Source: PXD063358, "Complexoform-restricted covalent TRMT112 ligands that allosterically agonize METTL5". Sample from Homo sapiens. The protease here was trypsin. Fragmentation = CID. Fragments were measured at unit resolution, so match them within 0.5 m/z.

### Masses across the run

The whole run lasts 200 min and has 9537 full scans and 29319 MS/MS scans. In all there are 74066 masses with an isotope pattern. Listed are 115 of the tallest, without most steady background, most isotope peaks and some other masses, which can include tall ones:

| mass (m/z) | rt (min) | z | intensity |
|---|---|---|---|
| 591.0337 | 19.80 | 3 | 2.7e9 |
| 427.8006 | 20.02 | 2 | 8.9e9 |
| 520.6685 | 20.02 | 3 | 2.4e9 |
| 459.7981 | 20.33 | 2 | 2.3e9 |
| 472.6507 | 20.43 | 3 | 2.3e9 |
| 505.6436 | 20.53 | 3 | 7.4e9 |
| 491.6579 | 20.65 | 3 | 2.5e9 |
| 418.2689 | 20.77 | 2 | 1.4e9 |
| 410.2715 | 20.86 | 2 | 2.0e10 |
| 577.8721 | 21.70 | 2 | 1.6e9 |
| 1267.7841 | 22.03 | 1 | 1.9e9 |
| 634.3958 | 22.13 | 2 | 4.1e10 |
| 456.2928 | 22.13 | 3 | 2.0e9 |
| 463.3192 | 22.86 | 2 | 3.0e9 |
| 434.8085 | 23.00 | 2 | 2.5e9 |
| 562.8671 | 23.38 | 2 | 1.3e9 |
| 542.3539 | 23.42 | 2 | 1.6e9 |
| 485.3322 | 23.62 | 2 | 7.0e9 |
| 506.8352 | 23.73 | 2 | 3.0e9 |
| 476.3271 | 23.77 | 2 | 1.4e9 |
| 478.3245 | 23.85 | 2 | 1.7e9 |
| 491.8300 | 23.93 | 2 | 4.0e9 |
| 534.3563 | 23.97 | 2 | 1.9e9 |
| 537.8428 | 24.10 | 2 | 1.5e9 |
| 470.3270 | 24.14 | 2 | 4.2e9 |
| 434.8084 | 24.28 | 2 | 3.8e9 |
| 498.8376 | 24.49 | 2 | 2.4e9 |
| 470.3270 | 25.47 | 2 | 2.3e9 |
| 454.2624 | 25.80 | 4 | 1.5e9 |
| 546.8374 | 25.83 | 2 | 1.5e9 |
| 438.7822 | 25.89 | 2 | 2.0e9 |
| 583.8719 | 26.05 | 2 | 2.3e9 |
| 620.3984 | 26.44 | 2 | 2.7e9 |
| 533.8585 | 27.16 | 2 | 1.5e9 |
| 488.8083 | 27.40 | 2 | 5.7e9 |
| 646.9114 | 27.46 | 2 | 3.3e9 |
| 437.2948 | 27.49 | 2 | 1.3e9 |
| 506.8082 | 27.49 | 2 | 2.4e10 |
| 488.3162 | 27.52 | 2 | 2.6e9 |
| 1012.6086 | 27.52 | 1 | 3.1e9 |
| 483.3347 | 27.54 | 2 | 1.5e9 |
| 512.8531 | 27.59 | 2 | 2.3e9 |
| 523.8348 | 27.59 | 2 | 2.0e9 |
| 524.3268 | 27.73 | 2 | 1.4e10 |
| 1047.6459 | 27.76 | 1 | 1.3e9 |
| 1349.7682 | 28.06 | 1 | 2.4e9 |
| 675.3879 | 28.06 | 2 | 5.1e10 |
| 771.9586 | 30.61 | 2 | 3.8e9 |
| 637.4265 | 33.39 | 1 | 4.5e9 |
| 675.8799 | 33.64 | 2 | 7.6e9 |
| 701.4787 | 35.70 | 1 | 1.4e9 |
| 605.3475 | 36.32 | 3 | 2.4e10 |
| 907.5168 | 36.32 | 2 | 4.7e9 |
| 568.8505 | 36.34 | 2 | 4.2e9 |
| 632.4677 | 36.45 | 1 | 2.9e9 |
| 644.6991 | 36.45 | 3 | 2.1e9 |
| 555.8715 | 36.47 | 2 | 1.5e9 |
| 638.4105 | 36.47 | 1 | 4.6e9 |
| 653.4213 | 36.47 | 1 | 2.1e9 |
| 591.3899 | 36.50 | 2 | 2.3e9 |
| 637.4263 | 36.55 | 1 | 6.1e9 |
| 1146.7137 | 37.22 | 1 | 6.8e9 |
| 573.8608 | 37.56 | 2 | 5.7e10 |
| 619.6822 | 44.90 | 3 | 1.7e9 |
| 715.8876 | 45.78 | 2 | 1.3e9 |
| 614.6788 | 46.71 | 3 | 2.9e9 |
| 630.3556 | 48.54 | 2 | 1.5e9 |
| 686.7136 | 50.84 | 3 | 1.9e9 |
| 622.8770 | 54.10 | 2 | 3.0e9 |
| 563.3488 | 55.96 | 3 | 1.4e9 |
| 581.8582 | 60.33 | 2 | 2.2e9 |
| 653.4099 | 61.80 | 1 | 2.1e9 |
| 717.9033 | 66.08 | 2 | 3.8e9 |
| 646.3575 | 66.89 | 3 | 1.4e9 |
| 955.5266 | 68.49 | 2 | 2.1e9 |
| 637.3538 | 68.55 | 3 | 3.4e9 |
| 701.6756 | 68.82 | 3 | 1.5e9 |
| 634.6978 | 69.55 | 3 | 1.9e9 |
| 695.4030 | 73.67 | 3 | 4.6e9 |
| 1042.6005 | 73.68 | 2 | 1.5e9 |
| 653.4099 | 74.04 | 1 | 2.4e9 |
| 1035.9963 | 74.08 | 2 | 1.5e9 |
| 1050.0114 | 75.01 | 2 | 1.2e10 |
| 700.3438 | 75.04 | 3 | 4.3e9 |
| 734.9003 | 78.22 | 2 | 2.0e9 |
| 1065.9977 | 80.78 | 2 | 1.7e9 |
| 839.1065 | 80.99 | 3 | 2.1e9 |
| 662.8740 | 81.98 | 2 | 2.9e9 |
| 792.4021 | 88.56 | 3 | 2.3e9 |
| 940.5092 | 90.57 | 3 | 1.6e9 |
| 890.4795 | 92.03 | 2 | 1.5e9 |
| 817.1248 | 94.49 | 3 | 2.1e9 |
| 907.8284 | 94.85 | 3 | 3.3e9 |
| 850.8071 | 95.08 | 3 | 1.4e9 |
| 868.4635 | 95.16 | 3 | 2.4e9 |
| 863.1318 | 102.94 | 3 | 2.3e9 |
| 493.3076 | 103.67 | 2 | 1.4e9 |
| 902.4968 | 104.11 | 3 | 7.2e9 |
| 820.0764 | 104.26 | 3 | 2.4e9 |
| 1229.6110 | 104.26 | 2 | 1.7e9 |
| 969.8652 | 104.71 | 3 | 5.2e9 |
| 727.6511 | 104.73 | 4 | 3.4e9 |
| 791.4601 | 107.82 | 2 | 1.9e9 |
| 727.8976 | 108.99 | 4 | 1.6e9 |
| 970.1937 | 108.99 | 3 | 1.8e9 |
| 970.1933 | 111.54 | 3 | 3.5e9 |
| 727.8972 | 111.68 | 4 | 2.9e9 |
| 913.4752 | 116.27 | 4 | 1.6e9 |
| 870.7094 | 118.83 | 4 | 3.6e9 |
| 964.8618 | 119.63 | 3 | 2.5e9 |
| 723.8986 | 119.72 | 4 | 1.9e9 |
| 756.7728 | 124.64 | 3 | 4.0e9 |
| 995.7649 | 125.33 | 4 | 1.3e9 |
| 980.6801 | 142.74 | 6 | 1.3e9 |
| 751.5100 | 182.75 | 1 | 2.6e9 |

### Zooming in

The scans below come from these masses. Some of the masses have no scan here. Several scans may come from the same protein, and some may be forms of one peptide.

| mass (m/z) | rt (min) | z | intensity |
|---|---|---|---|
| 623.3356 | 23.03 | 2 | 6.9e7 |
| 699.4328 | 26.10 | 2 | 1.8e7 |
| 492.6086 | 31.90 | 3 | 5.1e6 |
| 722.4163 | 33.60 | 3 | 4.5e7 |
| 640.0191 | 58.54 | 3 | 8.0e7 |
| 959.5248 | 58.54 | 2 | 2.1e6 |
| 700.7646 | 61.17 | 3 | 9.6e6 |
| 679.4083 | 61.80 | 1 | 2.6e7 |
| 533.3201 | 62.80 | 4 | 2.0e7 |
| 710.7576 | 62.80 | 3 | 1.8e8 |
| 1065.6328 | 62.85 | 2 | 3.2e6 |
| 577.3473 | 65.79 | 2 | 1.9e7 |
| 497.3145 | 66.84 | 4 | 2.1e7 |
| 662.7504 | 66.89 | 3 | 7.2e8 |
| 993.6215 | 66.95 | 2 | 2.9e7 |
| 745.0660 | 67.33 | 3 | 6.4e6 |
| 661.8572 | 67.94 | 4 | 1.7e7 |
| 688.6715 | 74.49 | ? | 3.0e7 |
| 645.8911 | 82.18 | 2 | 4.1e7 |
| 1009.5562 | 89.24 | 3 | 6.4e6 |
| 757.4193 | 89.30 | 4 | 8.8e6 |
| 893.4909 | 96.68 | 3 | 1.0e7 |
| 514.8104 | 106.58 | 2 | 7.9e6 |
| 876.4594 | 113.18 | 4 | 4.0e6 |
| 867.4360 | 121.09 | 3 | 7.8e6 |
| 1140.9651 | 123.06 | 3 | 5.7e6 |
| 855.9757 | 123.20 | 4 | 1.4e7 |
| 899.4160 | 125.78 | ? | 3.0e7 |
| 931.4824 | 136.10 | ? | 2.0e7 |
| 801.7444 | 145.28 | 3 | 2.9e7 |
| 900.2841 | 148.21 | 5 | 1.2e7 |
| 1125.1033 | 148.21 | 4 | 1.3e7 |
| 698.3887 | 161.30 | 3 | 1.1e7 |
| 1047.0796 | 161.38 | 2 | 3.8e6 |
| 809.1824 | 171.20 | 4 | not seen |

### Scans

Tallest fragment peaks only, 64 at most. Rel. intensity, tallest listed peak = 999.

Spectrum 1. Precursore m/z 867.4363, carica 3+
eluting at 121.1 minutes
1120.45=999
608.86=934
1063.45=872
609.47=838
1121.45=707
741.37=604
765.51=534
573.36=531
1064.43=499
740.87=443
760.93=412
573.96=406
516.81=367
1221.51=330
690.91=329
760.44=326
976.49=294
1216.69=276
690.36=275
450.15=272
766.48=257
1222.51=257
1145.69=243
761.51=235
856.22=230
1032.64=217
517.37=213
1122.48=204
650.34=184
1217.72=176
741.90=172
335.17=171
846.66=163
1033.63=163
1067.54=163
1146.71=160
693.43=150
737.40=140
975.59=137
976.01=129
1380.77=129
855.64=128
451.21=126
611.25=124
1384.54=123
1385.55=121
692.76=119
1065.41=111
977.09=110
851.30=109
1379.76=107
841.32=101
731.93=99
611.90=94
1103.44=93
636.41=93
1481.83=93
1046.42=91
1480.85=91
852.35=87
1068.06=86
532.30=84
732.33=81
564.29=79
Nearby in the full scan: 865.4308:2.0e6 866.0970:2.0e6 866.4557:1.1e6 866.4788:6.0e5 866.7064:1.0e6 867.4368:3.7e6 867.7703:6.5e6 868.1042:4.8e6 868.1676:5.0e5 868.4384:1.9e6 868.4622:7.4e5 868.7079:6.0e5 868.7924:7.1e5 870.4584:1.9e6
First choice: [+304.2071]-AFLEPLGLAYTGPDNSSIDC[+57.0215]R
Chance of being right: 99%
From: Leukocyte receptor cluster member 8 (LENG8, Q96PV6)
Labelled peaks:
mz,ion
335.17,y2
450.15,y3
516.81,b7 2+
532.30,y9 2+
564.29,b8-H2O 2+
573.36,b8 2+
608.86,b9 2+
611.25,y11 2+
636.41,b3
650.34,y5
690.36,b10 2+
692.76,y12 2+
731.93,b11-H2O 2+
737.40,y6 or a4
741.37,b11 2+
760.44,b12-H2O 2+
765.51,b4
766.48,b4 isotope
851.30,y7
975.59,b6
976.49,b16 2+
1032.64,b7
1033.63,b7 isotope
1046.42,y9-NH3
1063.45,y9
1064.43,y9 isotope
1103.44,y10-NH3
1120.45,y10
1121.45,y10 isotope
1145.69,b8
1146.71,b8 isotope
1216.69,b9
1217.72,b9 isotope
1221.51,y11
1222.51,y11 isotope
1379.76,b10
1384.54,y12
1385.55,y12 isotope
1480.85,b11
1481.83,b11 isotope

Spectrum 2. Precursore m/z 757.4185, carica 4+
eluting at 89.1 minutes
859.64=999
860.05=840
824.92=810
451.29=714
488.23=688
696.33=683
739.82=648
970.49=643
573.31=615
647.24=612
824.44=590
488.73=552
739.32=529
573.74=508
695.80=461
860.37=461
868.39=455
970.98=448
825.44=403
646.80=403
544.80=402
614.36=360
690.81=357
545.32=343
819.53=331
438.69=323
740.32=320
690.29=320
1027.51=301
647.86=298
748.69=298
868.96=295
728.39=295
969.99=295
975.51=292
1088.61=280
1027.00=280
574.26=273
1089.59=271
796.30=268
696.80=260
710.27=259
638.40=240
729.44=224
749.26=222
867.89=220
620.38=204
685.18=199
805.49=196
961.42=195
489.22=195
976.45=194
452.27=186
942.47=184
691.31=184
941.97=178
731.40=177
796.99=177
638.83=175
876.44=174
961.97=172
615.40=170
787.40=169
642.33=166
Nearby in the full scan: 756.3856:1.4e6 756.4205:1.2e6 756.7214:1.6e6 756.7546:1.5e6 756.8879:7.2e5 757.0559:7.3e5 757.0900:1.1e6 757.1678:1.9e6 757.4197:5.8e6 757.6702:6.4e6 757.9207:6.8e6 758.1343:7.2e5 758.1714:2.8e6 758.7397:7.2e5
First choice: [+304.2071]-SVEQQVIGFSGLSDDK[+304.2071]NYK[+304.2071]
Chance of being right: 99%
From: BAG family molecular chaperone regulator 5 (BAG5, Q9UL15)
Labelled peaks:
mz,ion
451.29,y1
452.27,y1 isotope
614.36,y2
615.40,y2 isotope
620.38,b3
646.80,b9 2+
690.81,b10 2+
728.39,y3
731.40,b4-NH3
824.92,y9 2+
868.39,y10 2+
876.44,b5 or b14 2+
941.97,y11 2+
970.49,y12 2+
975.51,b6
976.45,b6 isotope
1027.00,y13 2+
1088.61,b7

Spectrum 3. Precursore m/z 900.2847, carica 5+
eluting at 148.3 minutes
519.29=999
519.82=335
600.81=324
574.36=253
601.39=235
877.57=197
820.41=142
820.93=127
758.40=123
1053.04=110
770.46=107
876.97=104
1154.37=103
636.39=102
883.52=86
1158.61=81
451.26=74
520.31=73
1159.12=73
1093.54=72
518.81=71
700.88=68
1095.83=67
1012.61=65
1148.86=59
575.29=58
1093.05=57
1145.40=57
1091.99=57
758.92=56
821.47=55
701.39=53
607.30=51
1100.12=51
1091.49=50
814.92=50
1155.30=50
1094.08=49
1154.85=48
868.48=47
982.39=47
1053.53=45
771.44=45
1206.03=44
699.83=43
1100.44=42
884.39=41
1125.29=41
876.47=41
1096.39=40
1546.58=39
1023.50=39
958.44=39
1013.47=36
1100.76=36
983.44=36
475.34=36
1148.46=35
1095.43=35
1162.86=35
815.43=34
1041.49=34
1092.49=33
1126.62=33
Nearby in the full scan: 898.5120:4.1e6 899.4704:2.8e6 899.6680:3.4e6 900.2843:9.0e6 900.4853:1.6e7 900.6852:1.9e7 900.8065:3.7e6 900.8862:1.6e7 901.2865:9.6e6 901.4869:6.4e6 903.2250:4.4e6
First choice: [+304.2071]-GLVPVLENSQGQLIYESAITC[+57.0215]EYLDEAYPGK[+304.2071]K[+304.2071]
Chance of being right: 99%
From: Glutathione S-transferase omega-1 (GSTO1, P78417)
Labelled peaks:
mz,ion
451.26,y1
475.34,b2
519.29,y4 2+
574.36,b3
575.29,b3 isotope
600.81,y5 2+
636.39,y6 2+
700.88,y7 2+
758.40,y8 2+
770.46,b5
771.44,b5 isotope
814.92,y9 2+
820.41,b13 2+
876.97,b14 2+
883.52,b6 or y2
1012.61,b7
1013.47,b7 isotope
1053.04,y22 3+
1091.49,y13 2+
1093.05,b18-H2O 2+
1126.62,b8
1158.61,b19 2+

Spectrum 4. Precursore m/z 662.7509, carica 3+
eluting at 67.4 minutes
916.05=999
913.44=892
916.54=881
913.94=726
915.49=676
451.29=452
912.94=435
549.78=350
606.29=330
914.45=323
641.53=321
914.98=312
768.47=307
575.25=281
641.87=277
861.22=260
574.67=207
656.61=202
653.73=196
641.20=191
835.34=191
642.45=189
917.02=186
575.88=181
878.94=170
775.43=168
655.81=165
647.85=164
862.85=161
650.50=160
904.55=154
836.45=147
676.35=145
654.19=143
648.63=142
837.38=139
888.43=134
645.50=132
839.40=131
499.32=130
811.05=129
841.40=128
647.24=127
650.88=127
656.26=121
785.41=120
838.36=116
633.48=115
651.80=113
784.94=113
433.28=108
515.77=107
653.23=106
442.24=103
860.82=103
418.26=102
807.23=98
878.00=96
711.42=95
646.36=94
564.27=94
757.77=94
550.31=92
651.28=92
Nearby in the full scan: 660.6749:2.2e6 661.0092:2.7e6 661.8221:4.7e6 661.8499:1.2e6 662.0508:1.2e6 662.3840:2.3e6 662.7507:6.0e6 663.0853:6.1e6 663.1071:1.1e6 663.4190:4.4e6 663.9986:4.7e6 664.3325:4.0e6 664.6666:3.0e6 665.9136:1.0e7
First choice: [+304.2071]-LEEVLTNK[+304.2071]K[+304.2071]
Chance of being right: 99%
From: Glutathione S-transferase omega-1 (GSTO1, P78417)
Labelled peaks:
mz,ion
418.26,b1
451.29,y1
549.78,y4 2+
606.29,y5 2+
676.35,b3
768.47,b8 2+
775.43,b4
784.94,y8 2+
888.43,b5

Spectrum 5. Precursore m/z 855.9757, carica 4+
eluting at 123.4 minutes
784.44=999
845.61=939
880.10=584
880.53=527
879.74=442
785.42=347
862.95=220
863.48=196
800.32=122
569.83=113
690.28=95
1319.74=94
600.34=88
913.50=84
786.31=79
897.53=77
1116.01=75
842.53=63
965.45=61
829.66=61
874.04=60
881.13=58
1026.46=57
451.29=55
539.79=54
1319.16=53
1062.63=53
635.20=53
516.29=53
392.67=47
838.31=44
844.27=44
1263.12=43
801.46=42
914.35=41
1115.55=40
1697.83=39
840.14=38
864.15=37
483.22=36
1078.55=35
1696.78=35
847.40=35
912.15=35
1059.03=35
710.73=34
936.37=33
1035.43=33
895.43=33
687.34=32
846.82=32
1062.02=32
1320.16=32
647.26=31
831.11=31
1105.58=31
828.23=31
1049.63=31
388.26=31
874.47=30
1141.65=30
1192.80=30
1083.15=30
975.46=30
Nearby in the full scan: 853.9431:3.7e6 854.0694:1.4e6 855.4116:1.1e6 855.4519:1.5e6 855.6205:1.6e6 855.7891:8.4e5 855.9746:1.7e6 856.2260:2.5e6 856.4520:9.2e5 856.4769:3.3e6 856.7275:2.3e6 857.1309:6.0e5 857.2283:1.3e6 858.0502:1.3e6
First choice: [+304.2071]-EVFGDLLLTK[+304.2071]PTEASADQLPSPSQLR
Chance of being right: 99%
From: 1-phosphatidylinositol 4,5-bisphosphate phosphodiesterase gamma-2 (PLCG2, P16885)
Labelled peaks:
mz,ion
600.34,y5
687.34,y6
784.44,y7
785.42,y7 isotope
800.32,y15 2+
862.95,b10 2+
880.53,y8-NH3
897.53,y8
965.45,b6
1078.55,b7
1105.58,b15 2+
1115.55,y18 2+
1319.16,b19 2+
1696.78,y16
1697.83,y16 isotope

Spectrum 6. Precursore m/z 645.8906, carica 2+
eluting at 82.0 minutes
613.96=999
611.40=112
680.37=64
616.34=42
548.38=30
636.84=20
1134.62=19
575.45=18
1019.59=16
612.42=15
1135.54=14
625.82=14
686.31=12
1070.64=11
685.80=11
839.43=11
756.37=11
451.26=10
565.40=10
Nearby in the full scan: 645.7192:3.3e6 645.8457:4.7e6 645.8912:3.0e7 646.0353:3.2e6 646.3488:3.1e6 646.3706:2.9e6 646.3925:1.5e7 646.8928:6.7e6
First choice: [+304.2071]-M[+15.9949]IDLIIPR
Chance of being right: 90%
From: Delta-1-pyrroline-5-carboxylate synthase (ALDH18A1, P54886)
Labelled peaks:
mz,ion
548.38,b2-NH3
611.40,y5
612.42,y5 isotope
680.37,b3
1019.59,b6

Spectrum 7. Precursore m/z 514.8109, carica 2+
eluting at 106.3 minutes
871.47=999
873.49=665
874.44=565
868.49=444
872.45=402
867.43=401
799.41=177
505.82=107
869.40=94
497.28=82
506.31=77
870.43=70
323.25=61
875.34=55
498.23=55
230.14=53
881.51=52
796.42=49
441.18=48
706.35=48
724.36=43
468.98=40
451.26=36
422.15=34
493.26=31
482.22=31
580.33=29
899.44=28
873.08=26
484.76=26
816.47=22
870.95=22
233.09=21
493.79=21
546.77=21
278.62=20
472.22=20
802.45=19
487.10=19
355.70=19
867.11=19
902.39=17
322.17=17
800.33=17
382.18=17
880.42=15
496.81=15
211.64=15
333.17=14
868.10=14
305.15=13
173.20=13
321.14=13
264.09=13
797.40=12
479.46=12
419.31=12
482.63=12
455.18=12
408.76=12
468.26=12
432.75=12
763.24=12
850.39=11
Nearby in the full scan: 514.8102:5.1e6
First choice: none found

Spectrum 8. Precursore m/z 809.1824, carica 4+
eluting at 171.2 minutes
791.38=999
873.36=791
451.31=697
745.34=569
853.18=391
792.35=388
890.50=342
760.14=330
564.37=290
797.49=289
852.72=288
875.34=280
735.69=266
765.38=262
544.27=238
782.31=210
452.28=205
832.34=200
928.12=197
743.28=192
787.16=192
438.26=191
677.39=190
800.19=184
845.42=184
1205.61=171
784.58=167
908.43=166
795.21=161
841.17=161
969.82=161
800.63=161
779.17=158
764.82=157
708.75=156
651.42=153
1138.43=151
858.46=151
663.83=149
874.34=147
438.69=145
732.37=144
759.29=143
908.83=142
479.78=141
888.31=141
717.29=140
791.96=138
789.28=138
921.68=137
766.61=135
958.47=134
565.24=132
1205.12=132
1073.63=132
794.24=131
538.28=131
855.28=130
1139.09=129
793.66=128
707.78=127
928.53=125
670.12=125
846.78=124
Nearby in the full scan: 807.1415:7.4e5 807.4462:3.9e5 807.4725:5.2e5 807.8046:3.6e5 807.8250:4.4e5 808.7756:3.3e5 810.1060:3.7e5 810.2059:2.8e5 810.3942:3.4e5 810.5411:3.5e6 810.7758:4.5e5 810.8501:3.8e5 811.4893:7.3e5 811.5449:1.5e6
First choice: [+304.2071]-LNEALLEAC[+57.0215]VEPTDLLTTLSNM[+15.9949]LPVR via the M+1 peak
Chance of being right: 45%
From: Patatin-like phospholipase domain-containing protein 2 (PNPLA2, Q96AD5), if the peptide is right
Labelled peaks:
mz,ion
732.37,b4
745.34,y6
832.34,y7
845.42,b5
873.36,b13 2+
908.43,y16 2+
958.47,b6 or y17 2+
1073.63,y19 2+

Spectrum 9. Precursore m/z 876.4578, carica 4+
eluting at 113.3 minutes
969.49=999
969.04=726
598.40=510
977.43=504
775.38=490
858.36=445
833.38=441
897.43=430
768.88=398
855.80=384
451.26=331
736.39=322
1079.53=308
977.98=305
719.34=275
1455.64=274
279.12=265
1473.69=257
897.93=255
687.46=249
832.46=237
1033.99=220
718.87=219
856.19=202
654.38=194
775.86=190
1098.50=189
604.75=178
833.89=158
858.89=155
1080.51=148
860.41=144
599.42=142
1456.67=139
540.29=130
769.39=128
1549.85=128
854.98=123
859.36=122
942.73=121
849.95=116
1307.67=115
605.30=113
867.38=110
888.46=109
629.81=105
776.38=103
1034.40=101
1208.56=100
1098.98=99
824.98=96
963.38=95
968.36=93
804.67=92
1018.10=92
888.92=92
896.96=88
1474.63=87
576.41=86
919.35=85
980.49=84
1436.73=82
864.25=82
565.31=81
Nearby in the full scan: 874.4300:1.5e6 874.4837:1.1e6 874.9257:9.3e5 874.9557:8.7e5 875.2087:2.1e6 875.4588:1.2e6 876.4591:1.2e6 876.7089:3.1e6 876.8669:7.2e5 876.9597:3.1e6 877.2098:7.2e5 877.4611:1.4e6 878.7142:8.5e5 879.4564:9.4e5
First choice: [+304.2071]-SIAC[+57.0215]PFVEVEIC[+57.0215]GAEYDNNK[+304.2071]FK[+304.2071]
Chance of being right: 99%
From: 1-phosphatidylinositol 4,5-bisphosphate phosphodiesterase gamma-2 (PLCG2, P16885)
Labelled peaks:
mz,ion
451.26,y1
576.41,b3
598.40,y2
599.42,y2 isotope
629.81,y5 2+
687.46,y6 2+
736.39,b4
768.88,y7 2+
775.38,b11 2+
833.38,b5
855.80,b12 2+
897.43,y10 2+
919.35,b14 2+
977.43,y11 2+
980.49,b6
1033.99,y12 2+
1079.53,b7
1080.51,b7 isotope
1098.50,y13 2+
1208.56,b8
1307.67,b9
1436.73,b10
1549.85,b11

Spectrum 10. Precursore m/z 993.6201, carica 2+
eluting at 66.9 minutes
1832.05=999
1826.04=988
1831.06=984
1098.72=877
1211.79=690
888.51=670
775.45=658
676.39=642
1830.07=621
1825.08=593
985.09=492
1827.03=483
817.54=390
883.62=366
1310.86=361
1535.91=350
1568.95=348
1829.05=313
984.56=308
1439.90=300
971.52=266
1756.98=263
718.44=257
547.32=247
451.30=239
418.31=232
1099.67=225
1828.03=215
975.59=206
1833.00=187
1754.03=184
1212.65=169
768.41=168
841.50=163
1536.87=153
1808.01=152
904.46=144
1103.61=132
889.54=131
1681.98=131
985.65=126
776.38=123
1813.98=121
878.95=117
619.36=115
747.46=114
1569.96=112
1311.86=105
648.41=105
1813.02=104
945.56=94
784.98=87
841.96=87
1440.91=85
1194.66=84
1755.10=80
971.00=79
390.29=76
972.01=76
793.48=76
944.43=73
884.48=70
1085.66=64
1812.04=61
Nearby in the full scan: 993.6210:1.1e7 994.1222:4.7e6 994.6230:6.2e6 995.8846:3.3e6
The same neutral mass as scan 4, in a different charge state. The peaks in common include scan 4's b1, b3, b4, b5, b8 2+, y1 and y8 2+.
First choice: [+304.2071]-LEEVLTNK[+304.2071]K[+304.2071]
Chance of being right: 99%
From: Glutathione S-transferase omega-1 (GSTO1, P78417)
Labelled peaks:
mz,ion
390.29,a1
418.31,b1
451.30,y1
547.32,b2
648.41,a3
676.39,b3
747.46,a4
768.41,b8 2+
775.45,b4
776.38,b4 isotope
784.98,y8 2+
883.62,y2
884.48,y2 isotope
888.51,b5
889.54,b5 isotope
971.52,b6-H2O
985.09,precursor-H2O 2+
1085.66,b7-H2O
1098.72,y4
1099.67,y4 isotope
1103.61,b7
1211.79,y5
1212.65,y5 isotope
1310.86,y6
1311.86,y6 isotope
1439.90,y7
1440.91,y7 isotope
1535.91,b8
1536.87,b8 isotope
1568.95,y8
1569.96,y8 isotope

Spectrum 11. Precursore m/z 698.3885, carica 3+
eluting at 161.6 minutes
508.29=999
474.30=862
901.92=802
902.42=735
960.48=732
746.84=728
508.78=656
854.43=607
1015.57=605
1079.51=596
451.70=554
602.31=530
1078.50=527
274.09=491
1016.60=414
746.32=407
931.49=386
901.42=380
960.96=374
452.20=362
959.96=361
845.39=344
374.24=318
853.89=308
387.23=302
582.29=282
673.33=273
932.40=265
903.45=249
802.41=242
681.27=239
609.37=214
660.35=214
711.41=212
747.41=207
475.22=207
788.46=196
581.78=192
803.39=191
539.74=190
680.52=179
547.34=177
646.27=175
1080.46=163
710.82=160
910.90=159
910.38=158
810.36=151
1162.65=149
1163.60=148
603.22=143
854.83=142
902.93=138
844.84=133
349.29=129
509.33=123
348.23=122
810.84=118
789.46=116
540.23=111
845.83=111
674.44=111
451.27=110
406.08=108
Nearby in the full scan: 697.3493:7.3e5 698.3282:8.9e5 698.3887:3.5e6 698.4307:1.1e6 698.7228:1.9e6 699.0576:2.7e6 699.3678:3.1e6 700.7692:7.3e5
First choice: [+304.2071]-IEIQNIFEEAQSLVR
Chance of being right: 99%
From: BAG family molecular chaperone regulator 5 (BAG5, Q9UL15)
Labelled peaks:
mz,ion
274.09,y2
387.23,y3
474.30,y4
475.22,y4 isotope
539.74,y9 2+
547.34,b2
582.29,b7 2+
602.31,y5
603.22,y5 isotope
646.27,b8 2+
660.35,b3
673.33,y6
674.44,y6 isotope
710.82,b9 2+
746.84,b10 2+
788.46,b4
789.46,b4 isotope
802.41,y7
810.36,b11 2+
854.43,b12 2+
901.42,b13-H2O 2+
902.42,b5
910.38,b13 2+
931.49,y8
932.40,y8 isotope
960.48,b14 2+
1015.57,b6
1016.60,b6 isotope
1078.50,y9
1162.65,b7

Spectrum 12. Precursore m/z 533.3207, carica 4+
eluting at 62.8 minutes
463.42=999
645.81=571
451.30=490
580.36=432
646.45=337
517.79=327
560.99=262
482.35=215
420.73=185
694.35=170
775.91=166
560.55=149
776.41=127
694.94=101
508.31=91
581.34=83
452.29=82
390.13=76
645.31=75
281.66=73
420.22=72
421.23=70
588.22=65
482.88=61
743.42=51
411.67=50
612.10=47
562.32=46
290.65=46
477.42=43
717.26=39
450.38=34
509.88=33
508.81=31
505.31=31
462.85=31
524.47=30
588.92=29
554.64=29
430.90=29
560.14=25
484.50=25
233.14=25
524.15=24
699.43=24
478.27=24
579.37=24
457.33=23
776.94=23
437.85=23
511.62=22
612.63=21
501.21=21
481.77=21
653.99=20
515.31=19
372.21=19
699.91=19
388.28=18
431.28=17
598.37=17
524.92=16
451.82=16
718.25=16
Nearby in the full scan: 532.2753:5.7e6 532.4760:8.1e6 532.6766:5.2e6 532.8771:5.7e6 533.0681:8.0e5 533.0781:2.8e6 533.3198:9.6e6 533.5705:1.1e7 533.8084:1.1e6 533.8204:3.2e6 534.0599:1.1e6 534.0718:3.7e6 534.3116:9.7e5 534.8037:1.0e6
First choice: [+304.2071]-K[+304.2071]LLPDDPYEK[+304.2071]
Chance of being right: 99%
From: Glutathione S-transferase omega-1 (GSTO1, P78417)
Labelled peaks:
mz,ion
420.73,y4 2+
451.30,y1
482.35,b3 2+
580.36,y2
581.34,y2 isotope
645.81,b6 2+
694.35,b7 2+
743.42,y3
775.91,b8 2+

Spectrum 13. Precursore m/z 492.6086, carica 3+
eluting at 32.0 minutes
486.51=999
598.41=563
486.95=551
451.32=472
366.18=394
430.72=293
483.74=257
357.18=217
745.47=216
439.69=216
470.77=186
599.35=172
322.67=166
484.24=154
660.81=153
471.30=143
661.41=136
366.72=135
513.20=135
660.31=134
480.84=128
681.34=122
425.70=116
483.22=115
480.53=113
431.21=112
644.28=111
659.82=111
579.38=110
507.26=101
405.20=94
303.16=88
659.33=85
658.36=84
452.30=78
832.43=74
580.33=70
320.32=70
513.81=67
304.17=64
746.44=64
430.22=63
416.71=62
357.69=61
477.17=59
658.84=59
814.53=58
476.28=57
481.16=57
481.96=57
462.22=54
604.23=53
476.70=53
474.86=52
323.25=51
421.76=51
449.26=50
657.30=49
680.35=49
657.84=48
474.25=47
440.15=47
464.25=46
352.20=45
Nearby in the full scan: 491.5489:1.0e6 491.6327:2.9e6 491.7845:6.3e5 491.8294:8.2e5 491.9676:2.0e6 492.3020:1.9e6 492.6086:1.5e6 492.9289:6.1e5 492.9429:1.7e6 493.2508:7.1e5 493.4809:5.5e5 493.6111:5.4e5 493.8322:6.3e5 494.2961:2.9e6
First choice: [+304.2071]-SDHSFFK[+304.2071]
Chance of being right: 95%
From: HLA class II histocompatibility antigen, DQ alpha 2 chain (HLA-DQA2, P01906) (or a close relative)
Labelled peaks:
mz,ion
322.67,b3 2+
366.18,b4 2+
416.71,y4 2+
439.69,b5 2+
451.32,y1
452.30,y1 isotope
486.51,precursor-H2O 3+
507.26,b2
513.20,b6 2+
598.41,y2
599.35,y2 isotope
644.28,b3
745.47,y3
746.44,y3 isotope
832.43,y4

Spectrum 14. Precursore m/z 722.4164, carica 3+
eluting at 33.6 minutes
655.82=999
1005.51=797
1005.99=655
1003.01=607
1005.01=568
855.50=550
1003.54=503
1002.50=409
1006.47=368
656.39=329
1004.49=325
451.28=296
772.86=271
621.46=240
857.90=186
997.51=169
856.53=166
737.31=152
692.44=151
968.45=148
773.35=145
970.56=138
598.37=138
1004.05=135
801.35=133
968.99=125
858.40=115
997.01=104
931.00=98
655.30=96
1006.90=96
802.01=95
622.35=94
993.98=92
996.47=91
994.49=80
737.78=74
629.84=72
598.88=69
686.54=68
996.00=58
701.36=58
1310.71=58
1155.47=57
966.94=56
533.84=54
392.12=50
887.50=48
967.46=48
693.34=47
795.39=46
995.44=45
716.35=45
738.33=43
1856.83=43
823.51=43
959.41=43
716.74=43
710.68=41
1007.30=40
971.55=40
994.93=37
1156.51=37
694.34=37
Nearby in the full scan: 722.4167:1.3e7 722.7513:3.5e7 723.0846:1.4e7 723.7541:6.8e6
First choice: [+304.2071]-SQNK[+304.2071]EDYAGLK[+304.2071]
Chance of being right: 99%
From: Glutathione S-transferase omega-1 (GSTO1, P78417)
Labelled peaks:
mz,ion
392.12,b1
451.28,y1
533.84,b4 2+
598.37,b5 2+
621.46,y3
622.35,y3 isotope
655.82,b6 2+
692.44,y4
693.34,y4 isotope
716.35,precursor-H2O 3+
737.31,b7 2+
772.86,b8 2+
801.35,b9 2+
823.51,y9 2+
855.50,y5
856.53,y5 isotope
857.90,b10 2+
887.50,y10 2+
970.56,y6
971.55,y6 isotope
1310.71,b6

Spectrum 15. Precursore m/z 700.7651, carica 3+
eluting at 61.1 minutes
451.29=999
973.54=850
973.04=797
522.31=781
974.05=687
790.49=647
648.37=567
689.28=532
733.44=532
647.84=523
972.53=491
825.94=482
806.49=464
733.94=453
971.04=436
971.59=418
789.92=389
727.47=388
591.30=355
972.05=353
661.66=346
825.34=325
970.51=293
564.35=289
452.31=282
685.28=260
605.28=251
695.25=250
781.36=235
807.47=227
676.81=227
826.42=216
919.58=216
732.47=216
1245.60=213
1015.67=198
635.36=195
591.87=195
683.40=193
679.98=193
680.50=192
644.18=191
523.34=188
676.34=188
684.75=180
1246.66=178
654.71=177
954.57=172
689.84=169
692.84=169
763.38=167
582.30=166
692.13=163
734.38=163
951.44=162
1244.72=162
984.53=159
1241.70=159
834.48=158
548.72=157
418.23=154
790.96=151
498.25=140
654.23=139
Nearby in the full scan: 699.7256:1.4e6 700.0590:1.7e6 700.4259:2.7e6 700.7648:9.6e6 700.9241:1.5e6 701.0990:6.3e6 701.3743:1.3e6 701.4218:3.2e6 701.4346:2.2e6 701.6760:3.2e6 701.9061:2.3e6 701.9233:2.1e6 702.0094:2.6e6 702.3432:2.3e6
First choice: [+304.2071]-EK[+304.2071]ESVLGNLAK[+304.2071]
Chance of being right: 99%
From: Alanine aminotransferase 2 (GPT2, Q8TD30)
Labelled peaks:
mz,ion
451.29,y1
452.31,y1 isotope
498.25,b3 2+
522.31,y2
523.34,y2 isotope
591.30,b5 2+
635.36,y3
648.37,b6 2+
676.81,b7 2+
732.47,y4-NH3
733.44,b8 2+
789.92,b9 2+
806.49,y5
807.47,y5 isotope
825.94,b10 2+
834.48,y10 2+
919.58,y6

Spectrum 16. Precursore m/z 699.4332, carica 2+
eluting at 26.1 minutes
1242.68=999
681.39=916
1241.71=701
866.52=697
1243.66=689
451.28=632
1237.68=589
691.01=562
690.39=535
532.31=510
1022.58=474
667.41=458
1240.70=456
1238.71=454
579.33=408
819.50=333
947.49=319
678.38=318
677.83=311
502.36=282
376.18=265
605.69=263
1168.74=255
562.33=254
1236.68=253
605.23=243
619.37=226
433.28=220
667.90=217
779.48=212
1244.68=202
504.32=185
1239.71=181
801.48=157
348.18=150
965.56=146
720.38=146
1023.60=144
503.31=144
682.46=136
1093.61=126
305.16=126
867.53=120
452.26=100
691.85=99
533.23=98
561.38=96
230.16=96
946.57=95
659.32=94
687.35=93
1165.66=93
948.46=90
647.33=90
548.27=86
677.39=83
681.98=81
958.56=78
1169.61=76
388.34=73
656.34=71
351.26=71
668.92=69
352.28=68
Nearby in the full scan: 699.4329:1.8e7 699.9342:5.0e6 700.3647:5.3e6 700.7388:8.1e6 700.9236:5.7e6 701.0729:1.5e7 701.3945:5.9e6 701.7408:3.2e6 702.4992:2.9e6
First choice: [+304.2071]-AGVSTVQK[+304.2071]
Chance of being right: 99%
From: G patch domain-containing protein 4 (GPATCH4, Q5T3I0)
Labelled peaks:
mz,ion
348.18,a1
376.18,b1
433.28,b2
451.28,y1
452.26,y1 isotope
504.32,a3
532.31,b3
533.23,b3 isotope
561.38,y2-H2O
562.33,y2-NH3
579.33,y2
619.37,b4
678.38,y3
690.39,precursor-H2O 2+
720.38,b5
779.48,y4
801.48,b6-H2O
819.50,b6
866.52,y5
867.53,y5 isotope
947.49,b7
948.46,b7 isotope
965.56,y6
1022.58,y7
1023.60,y7 isotope

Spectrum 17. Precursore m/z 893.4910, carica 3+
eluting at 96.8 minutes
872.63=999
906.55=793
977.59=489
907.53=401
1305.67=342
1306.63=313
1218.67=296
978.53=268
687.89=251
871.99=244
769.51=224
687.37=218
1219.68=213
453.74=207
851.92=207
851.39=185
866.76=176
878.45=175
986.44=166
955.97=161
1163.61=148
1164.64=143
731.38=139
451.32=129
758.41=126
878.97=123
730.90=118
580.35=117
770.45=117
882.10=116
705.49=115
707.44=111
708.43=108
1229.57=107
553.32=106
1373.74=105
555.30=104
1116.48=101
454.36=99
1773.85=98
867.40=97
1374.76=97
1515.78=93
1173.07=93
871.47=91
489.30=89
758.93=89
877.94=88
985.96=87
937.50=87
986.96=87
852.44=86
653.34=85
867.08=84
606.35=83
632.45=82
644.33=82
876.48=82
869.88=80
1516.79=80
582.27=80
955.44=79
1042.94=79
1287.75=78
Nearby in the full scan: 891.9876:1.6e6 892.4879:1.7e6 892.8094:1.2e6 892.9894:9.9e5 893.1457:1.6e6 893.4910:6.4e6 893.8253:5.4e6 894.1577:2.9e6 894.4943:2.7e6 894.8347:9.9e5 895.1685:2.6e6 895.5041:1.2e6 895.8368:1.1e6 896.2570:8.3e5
First choice: [+304.2071]-TTVVNDNGLSPIWAPTQEK[+304.2071]
Chance of being right: 99%
From: 1-phosphatidylinositol 4,5-bisphosphate phosphodiesterase gamma-2 (PLCG2, P16885)
Labelled peaks:
mz,ion
451.32,y1
453.74,y5 2+
489.30,b2-H2O or y6 2+
580.35,y2
606.35,b3
644.33,b10-H2O 2+
653.34,b10 2+
687.89,y9 2+
705.49,b4
708.43,y3
731.38,y10 2+
758.41,b12 2+
851.92,b13 2+
872.63,y13 2+
877.94,b14-H2O 2+
906.55,y5
907.53,y5 isotope
977.59,y6
978.53,y6 isotope
985.96,b16 2+
1163.61,y7
1218.67,b9
1219.68,b9 isotope
1287.75,b10-H2O
1305.67,b10
1306.63,b10 isotope
1373.74,y9
1374.76,y9 isotope
1515.78,b12
1516.79,b12 isotope

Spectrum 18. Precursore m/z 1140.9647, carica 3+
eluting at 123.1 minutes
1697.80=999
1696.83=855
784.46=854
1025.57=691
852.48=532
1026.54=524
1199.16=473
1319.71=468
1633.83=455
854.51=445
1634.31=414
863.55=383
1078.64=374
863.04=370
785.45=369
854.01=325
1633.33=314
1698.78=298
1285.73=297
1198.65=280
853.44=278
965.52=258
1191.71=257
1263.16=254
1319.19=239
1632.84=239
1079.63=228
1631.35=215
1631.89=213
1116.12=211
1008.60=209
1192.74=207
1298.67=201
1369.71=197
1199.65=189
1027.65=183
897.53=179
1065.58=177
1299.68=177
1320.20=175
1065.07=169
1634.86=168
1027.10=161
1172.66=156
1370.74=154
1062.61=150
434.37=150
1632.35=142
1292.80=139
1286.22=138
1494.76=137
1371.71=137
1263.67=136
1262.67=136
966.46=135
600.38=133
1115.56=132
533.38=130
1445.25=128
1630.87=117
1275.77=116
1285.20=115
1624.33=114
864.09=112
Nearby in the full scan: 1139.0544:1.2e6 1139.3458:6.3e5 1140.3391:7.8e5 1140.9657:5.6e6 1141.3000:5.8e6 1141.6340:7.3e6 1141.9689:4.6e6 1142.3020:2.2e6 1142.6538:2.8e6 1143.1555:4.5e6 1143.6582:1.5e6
Same neutral mass as scan 5, in a different charge state and at about the same time. The peaks in common include that scan's b6, b7, b10 2+, y5, y7, y8, y16 and y18 2+.
First choice: [+304.2071]-EVFGDLLLTK[+304.2071]PTEASADQLPSPSQLR
Chance of being right: 99%
From: 1-phosphatidylinositol 4,5-bisphosphate phosphodiesterase gamma-2 (PLCG2, P16885)
Labelled peaks:
mz,ion
434.37,b1
533.38,b2
600.38,y5
784.46,y7
785.45,y7 isotope
852.48,b5
853.44,b5 isotope
863.04,b10 2+
897.53,y8
965.52,b6
966.46,b6 isotope
1008.60,y9-NH3
1025.57,y9
1026.54,y9 isotope
1062.61,b14 2+
1065.07,y17 2+
1078.64,b7
1079.63,b7 isotope
1115.56,y18 2+
1191.71,b8
1192.74,b8 isotope
1199.16,b17 2+
1263.16,b18 2+
1285.20,y21 2+
1292.80,b9
1298.67,y12
1299.68,y12 isotope
1319.71,b19 2+
1369.71,y13
1370.74,y13 isotope
1445.25,y24 2+
1624.33,b25 2+
1696.83,y16
1697.80,y16 isotope

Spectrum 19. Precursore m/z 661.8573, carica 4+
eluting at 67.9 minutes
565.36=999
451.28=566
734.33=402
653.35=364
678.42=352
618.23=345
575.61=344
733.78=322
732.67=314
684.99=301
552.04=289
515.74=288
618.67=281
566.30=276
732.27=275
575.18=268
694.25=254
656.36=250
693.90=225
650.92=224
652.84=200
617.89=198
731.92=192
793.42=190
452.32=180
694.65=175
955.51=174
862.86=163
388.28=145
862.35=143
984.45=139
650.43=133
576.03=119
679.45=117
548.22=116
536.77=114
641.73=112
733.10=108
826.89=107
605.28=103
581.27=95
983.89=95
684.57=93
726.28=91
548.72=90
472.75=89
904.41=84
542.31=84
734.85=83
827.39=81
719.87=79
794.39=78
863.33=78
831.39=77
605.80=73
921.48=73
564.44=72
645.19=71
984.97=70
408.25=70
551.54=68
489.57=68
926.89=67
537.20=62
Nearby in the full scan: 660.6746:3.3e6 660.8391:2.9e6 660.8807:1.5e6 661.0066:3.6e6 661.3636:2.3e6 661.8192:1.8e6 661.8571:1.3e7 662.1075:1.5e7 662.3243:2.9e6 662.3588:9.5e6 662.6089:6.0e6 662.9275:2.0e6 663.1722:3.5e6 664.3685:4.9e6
First choice: [+304.2071]-FLIHEQQEHWAQDLNK[+304.2071]
Chance of being right: 99%
From: 1-phosphatidylinositol 4,5-bisphosphate phosphodiesterase gamma-2 (PLCG2, P16885)
Labelled peaks:
mz,ion
408.25,b4 2+
451.28,y1
472.75,b5 2+
536.77,b6 2+
565.36,y2 or b2
575.61,b11 3+
618.23,b12 3+
650.43,a3
678.42,y3 or b3
694.25,y14 3+ or b14 3+
734.33,b9 2+
793.42,y4
794.39,y4 isotope
826.89,b10 2+
862.35,b11 2+
921.48,y5
983.89,y13 2+ or b13 2+

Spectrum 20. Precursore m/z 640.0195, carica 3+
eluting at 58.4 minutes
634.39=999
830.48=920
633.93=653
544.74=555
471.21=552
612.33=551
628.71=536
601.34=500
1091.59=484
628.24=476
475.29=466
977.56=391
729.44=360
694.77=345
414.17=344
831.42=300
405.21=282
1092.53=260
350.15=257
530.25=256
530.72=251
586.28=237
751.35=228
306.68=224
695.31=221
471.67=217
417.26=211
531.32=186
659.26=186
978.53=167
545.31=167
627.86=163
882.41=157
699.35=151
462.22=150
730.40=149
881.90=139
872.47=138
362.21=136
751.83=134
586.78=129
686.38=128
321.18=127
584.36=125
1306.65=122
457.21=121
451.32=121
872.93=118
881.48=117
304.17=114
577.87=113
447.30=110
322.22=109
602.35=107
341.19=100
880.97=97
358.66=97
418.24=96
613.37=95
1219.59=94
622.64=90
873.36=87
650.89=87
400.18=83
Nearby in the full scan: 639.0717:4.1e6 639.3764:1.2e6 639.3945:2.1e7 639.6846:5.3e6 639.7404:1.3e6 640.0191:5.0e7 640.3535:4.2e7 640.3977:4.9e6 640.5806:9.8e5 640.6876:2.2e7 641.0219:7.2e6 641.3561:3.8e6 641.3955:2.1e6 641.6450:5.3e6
First choice: [+304.2071]-GLHSQNFTQALLER
Chance of being right: 99%
From: Ribosomal biogenesis protein LAS1L (LAS1L, Q9Y4W2)
Labelled peaks:
mz,ion
304.17,y2
306.68,b3 2+
350.15,b4 2+
362.21,b1
400.18,y3-NH3
414.17,b5 2+
417.26,y3
447.30,a2
471.21,b6 2+
475.29,b2
530.25,y4
544.74,b7 2+
584.36,a3 or y5-NH3
586.28,b8-H2O 2+
601.34,y5
602.35,y5 isotope
612.33,b3
613.37,b3 isotope
634.39,precursor-H2O 3+
659.26,b9 2+
694.77,b10 2+
699.35,b4
729.44,y6
730.40,y6 isotope
751.35,b11 2+
830.48,y7
831.42,y7 isotope
872.47,b13 2+
977.56,y8
978.53,y8 isotope
1091.59,y9
1092.53,y9 isotope
1219.59,y10
1306.65,y11

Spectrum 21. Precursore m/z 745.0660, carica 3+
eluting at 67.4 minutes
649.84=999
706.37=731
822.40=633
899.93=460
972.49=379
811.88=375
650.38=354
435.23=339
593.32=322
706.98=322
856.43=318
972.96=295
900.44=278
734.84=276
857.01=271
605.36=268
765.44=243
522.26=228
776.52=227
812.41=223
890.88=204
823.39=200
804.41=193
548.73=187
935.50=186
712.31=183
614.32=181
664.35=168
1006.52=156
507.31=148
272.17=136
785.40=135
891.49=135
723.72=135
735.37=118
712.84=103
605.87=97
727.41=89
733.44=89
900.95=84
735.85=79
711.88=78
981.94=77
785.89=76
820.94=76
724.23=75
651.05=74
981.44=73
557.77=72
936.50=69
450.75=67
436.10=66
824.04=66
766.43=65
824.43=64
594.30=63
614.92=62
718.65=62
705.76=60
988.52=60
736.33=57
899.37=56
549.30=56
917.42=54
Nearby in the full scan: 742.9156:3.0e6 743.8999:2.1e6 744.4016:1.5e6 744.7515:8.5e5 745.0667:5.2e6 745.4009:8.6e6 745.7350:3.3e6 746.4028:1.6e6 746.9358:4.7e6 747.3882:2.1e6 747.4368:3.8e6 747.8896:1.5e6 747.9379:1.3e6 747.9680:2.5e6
First choice: [+304.2071]-GHDASQITLALGTAASYPR
Chance of being right: 99%
From: Negative elongation factor C/D (NELFCD, Q8IXH7)
Labelled peaks:
mz,ion
272.17,y2
435.23,y3
436.10,y3 isotope
450.75,b6 2+
507.31,b7 2+
522.26,y4
557.77,b8 2+
593.32,y5
594.30,y5 isotope
605.36,b9-H2O 2+
614.32,b3
649.84,b10 2+
664.35,y6
706.37,b11 2+
734.84,b12 2+
765.44,y7
766.43,y7 isotope
776.52,b13-H2O 2+
785.40,b13 2+
804.41,y8-H2O
812.41,b14-NH3 2+ or b14-H2O 2+
820.94,b14 2+
822.40,y8
823.39,y8 isotope
856.43,b15 2+
899.93,b16 2+
900.44,b6
935.50,y9
972.49,b17-H2O 2+
981.44,b17 2+
988.52,y10-H2O
1006.52,y10

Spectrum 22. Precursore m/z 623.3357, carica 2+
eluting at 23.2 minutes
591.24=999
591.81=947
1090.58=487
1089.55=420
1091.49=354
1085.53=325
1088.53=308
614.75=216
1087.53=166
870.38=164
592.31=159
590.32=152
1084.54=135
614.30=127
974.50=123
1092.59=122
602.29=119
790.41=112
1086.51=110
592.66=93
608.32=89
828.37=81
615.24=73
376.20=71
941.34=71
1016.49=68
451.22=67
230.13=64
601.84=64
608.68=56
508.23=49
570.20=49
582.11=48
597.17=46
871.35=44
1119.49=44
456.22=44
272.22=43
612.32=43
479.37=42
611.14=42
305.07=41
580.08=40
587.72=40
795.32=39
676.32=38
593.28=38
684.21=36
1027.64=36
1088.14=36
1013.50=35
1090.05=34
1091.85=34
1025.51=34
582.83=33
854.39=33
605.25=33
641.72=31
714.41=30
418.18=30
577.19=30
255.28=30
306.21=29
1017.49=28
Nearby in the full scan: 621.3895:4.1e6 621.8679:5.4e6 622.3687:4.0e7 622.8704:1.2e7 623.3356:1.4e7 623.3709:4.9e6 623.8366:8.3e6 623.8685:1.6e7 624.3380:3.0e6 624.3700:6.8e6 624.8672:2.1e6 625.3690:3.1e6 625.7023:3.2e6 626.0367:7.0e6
First choice: [+304.2071]-AWNNPSPR
Chance of being right: 90%
From: Ribosomal biogenesis protein LAS1L (LAS1L, Q9Y4W2)
Labelled peaks:
mz,ion
272.22,y2
376.20,b1
456.22,y4
570.20,y5
614.30,precursor-H2O 2+
676.32,b3
684.21,y6
790.41,b4
870.38,y7
871.35,y7 isotope
974.50,b6

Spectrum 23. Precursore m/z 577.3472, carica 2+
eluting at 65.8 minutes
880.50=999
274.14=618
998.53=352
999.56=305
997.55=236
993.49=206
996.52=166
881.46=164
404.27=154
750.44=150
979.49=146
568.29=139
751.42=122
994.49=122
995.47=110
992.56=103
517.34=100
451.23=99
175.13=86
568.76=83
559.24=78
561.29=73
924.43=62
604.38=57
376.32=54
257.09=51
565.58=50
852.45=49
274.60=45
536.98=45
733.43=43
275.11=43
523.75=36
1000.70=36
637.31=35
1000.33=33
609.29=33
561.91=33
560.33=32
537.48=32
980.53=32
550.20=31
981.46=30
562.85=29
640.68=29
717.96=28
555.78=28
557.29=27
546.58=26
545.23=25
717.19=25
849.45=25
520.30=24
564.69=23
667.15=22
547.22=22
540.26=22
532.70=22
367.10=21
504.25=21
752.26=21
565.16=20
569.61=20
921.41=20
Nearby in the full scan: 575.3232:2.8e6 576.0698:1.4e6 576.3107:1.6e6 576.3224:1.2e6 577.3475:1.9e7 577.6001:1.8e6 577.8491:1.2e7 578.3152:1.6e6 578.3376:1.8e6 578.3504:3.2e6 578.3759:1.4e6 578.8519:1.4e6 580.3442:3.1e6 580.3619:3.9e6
First choice: [+304.2071]-VISFEVR
Chance of being right: 99%
From: tRNA (adenine(58)-N(1))-methyltransferase, mitochondrial (TRMT61B, Q9BVS5)
Labelled peaks:
mz,ion
175.13,y1
257.09,y2-NH3
274.14,y2
376.32,a1
404.27,b1
517.34,b2
550.20,y4
568.29,precursor-H2O 2+
604.38,b3
637.31,y5
750.44,y6
852.45,a5
880.50,b5
881.46,b5 isotope
979.49,b6
980.53,b6 isotope

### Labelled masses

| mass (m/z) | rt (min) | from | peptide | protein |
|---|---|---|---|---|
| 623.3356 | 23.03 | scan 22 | [+304.2071]-AWNNPSPR | LAS1L |
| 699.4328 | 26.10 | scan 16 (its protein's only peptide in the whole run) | [+304.2071]-AGVSTVQK[+304.2071] | GPATCH4 (rests on one peptide) |
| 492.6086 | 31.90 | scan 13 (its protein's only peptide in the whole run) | [+304.2071]-SDHSFFK[+304.2071] | HLA-DQA2 (or a close relative) (rests on one peptide) |
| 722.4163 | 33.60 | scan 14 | [+304.2071]-SQNK[+304.2071]EDYAGLK[+304.2071] | GSTO1 |
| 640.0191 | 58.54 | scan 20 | [+304.2071]-GLHSQNFTQALLER | LAS1L |
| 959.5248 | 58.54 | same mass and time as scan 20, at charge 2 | [+304.2071]-GLHSQNFTQALLER | LAS1L |
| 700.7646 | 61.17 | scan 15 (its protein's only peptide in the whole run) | [+304.2071]-EK[+304.2071]ESVLGNLAK[+304.2071] | GPT2 (rests on one peptide) |
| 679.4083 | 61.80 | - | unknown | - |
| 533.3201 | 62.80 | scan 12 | [+304.2071]-K[+304.2071]LLPDDPYEK[+304.2071] | GSTO1 |
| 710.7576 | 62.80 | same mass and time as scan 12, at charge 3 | [+304.2071]-K[+304.2071]LLPDDPYEK[+304.2071] | GSTO1 |
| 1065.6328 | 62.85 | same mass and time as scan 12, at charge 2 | [+304.2071]-K[+304.2071]LLPDDPYEK[+304.2071] | GSTO1 |
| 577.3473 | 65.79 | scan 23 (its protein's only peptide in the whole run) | [+304.2071]-VISFEVR | TRMT61B (rests on one peptide) |
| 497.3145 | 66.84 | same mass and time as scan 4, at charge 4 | [+304.2071]-LEEVLTNK[+304.2071]K[+304.2071] | GSTO1 |
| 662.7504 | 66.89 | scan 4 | [+304.2071]-LEEVLTNK[+304.2071]K[+304.2071] | GSTO1 |
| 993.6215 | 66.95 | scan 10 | [+304.2071]-LEEVLTNK[+304.2071]K[+304.2071] | GSTO1 |
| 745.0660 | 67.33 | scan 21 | [+304.2071]-GHDASQITLALGTAASYPR | NELFCD |
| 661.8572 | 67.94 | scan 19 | [+304.2071]-FLIHEQQEHWAQDLNK[+304.2071] | PLCG2 |
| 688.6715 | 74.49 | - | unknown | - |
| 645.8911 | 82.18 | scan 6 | [+304.2071]-M[+15.9949]IDLIIPR | ALDH18A1 |
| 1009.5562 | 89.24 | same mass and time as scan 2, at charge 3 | [+304.2071]-SVEQQVIGFSGLSDDK[+304.2071]NYK[+304.2071] | BAG5 |
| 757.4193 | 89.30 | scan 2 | [+304.2071]-SVEQQVIGFSGLSDDK[+304.2071]NYK[+304.2071] | BAG5 |
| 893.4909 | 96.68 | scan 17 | [+304.2071]-TTVVNDNGLSPIWAPTQEK[+304.2071] | PLCG2 |
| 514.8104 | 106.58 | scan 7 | unknown | - |
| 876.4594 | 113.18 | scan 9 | [+304.2071]-SIAC[+57.0215]PFVEVEIC[+57.0215]GAEYDNNK[+304.2071]FK[+304.2071] | PLCG2 |
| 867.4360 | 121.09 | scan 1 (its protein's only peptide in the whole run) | [+304.2071]-AFLEPLGLAYTGPDNSSIDC[+57.0215]R | LENG8 (rests on one peptide) |
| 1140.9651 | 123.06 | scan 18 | [+304.2071]-EVFGDLLLTK[+304.2071]PTEASADQLPSPSQLR | PLCG2 |
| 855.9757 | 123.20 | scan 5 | [+304.2071]-EVFGDLLLTK[+304.2071]PTEASADQLPSPSQLR | PLCG2 |
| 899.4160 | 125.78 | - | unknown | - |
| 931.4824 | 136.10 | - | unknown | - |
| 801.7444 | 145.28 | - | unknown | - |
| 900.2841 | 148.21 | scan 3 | [+304.2071]-GLVPVLENSQGQLIYESAITC[+57.0215]EYLDEAYPGK[+304.2071]K[+304.2071] | GSTO1 |
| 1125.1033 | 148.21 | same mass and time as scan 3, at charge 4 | [+304.2071]-GLVPVLENSQGQLIYESAITC[+57.0215]EYLDEAYPGK[+304.2071]K[+304.2071] | GSTO1 |
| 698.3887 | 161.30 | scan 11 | [+304.2071]-IEIQNIFEEAQSLVR | BAG5 |
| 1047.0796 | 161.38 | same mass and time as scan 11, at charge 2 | [+304.2071]-IEIQNIFEEAQSLVR | BAG5 |
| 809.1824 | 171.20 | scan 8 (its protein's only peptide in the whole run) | [+304.2071]-LNEALLEAC[+57.0215]VEPTDLLTTLSNM[+15.9949]LPVR via the M+1 peak (only a guess) | PNPLA2, if the peptide is right (rests on one peptide) |

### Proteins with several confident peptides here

- Scans 2 and 11: 2 peptides of BAG family molecular chaperone regulator 5 (BAG5, Q9UL15). These scans cover residues 22-40 and 92-106 of its 447 residues.
- Scans 3, 4, 10, 12 and 14: 4 peptides of Glutathione S-transferase omega-1 (GSTO1, P78417). These scans cover residues 70-110, 133-143 and 153-161 of its 241 residues.
- Scans 5, 9, 17, 18 and 19: 4 peptides of 1-phosphatidylinositol 4,5-bisphosphate phosphodiesterase gamma-2 (PLCG2, P16885). These scans cover residues 249-264, 423-448 and 1079-1119 of its 1265 residues.
- Scans 20 and 22: 2 peptides of Ribosomal biogenesis protein LAS1L (LAS1L, Q9Y4W2). These scans cover residues 296-303 and 388-401 of its 734 residues.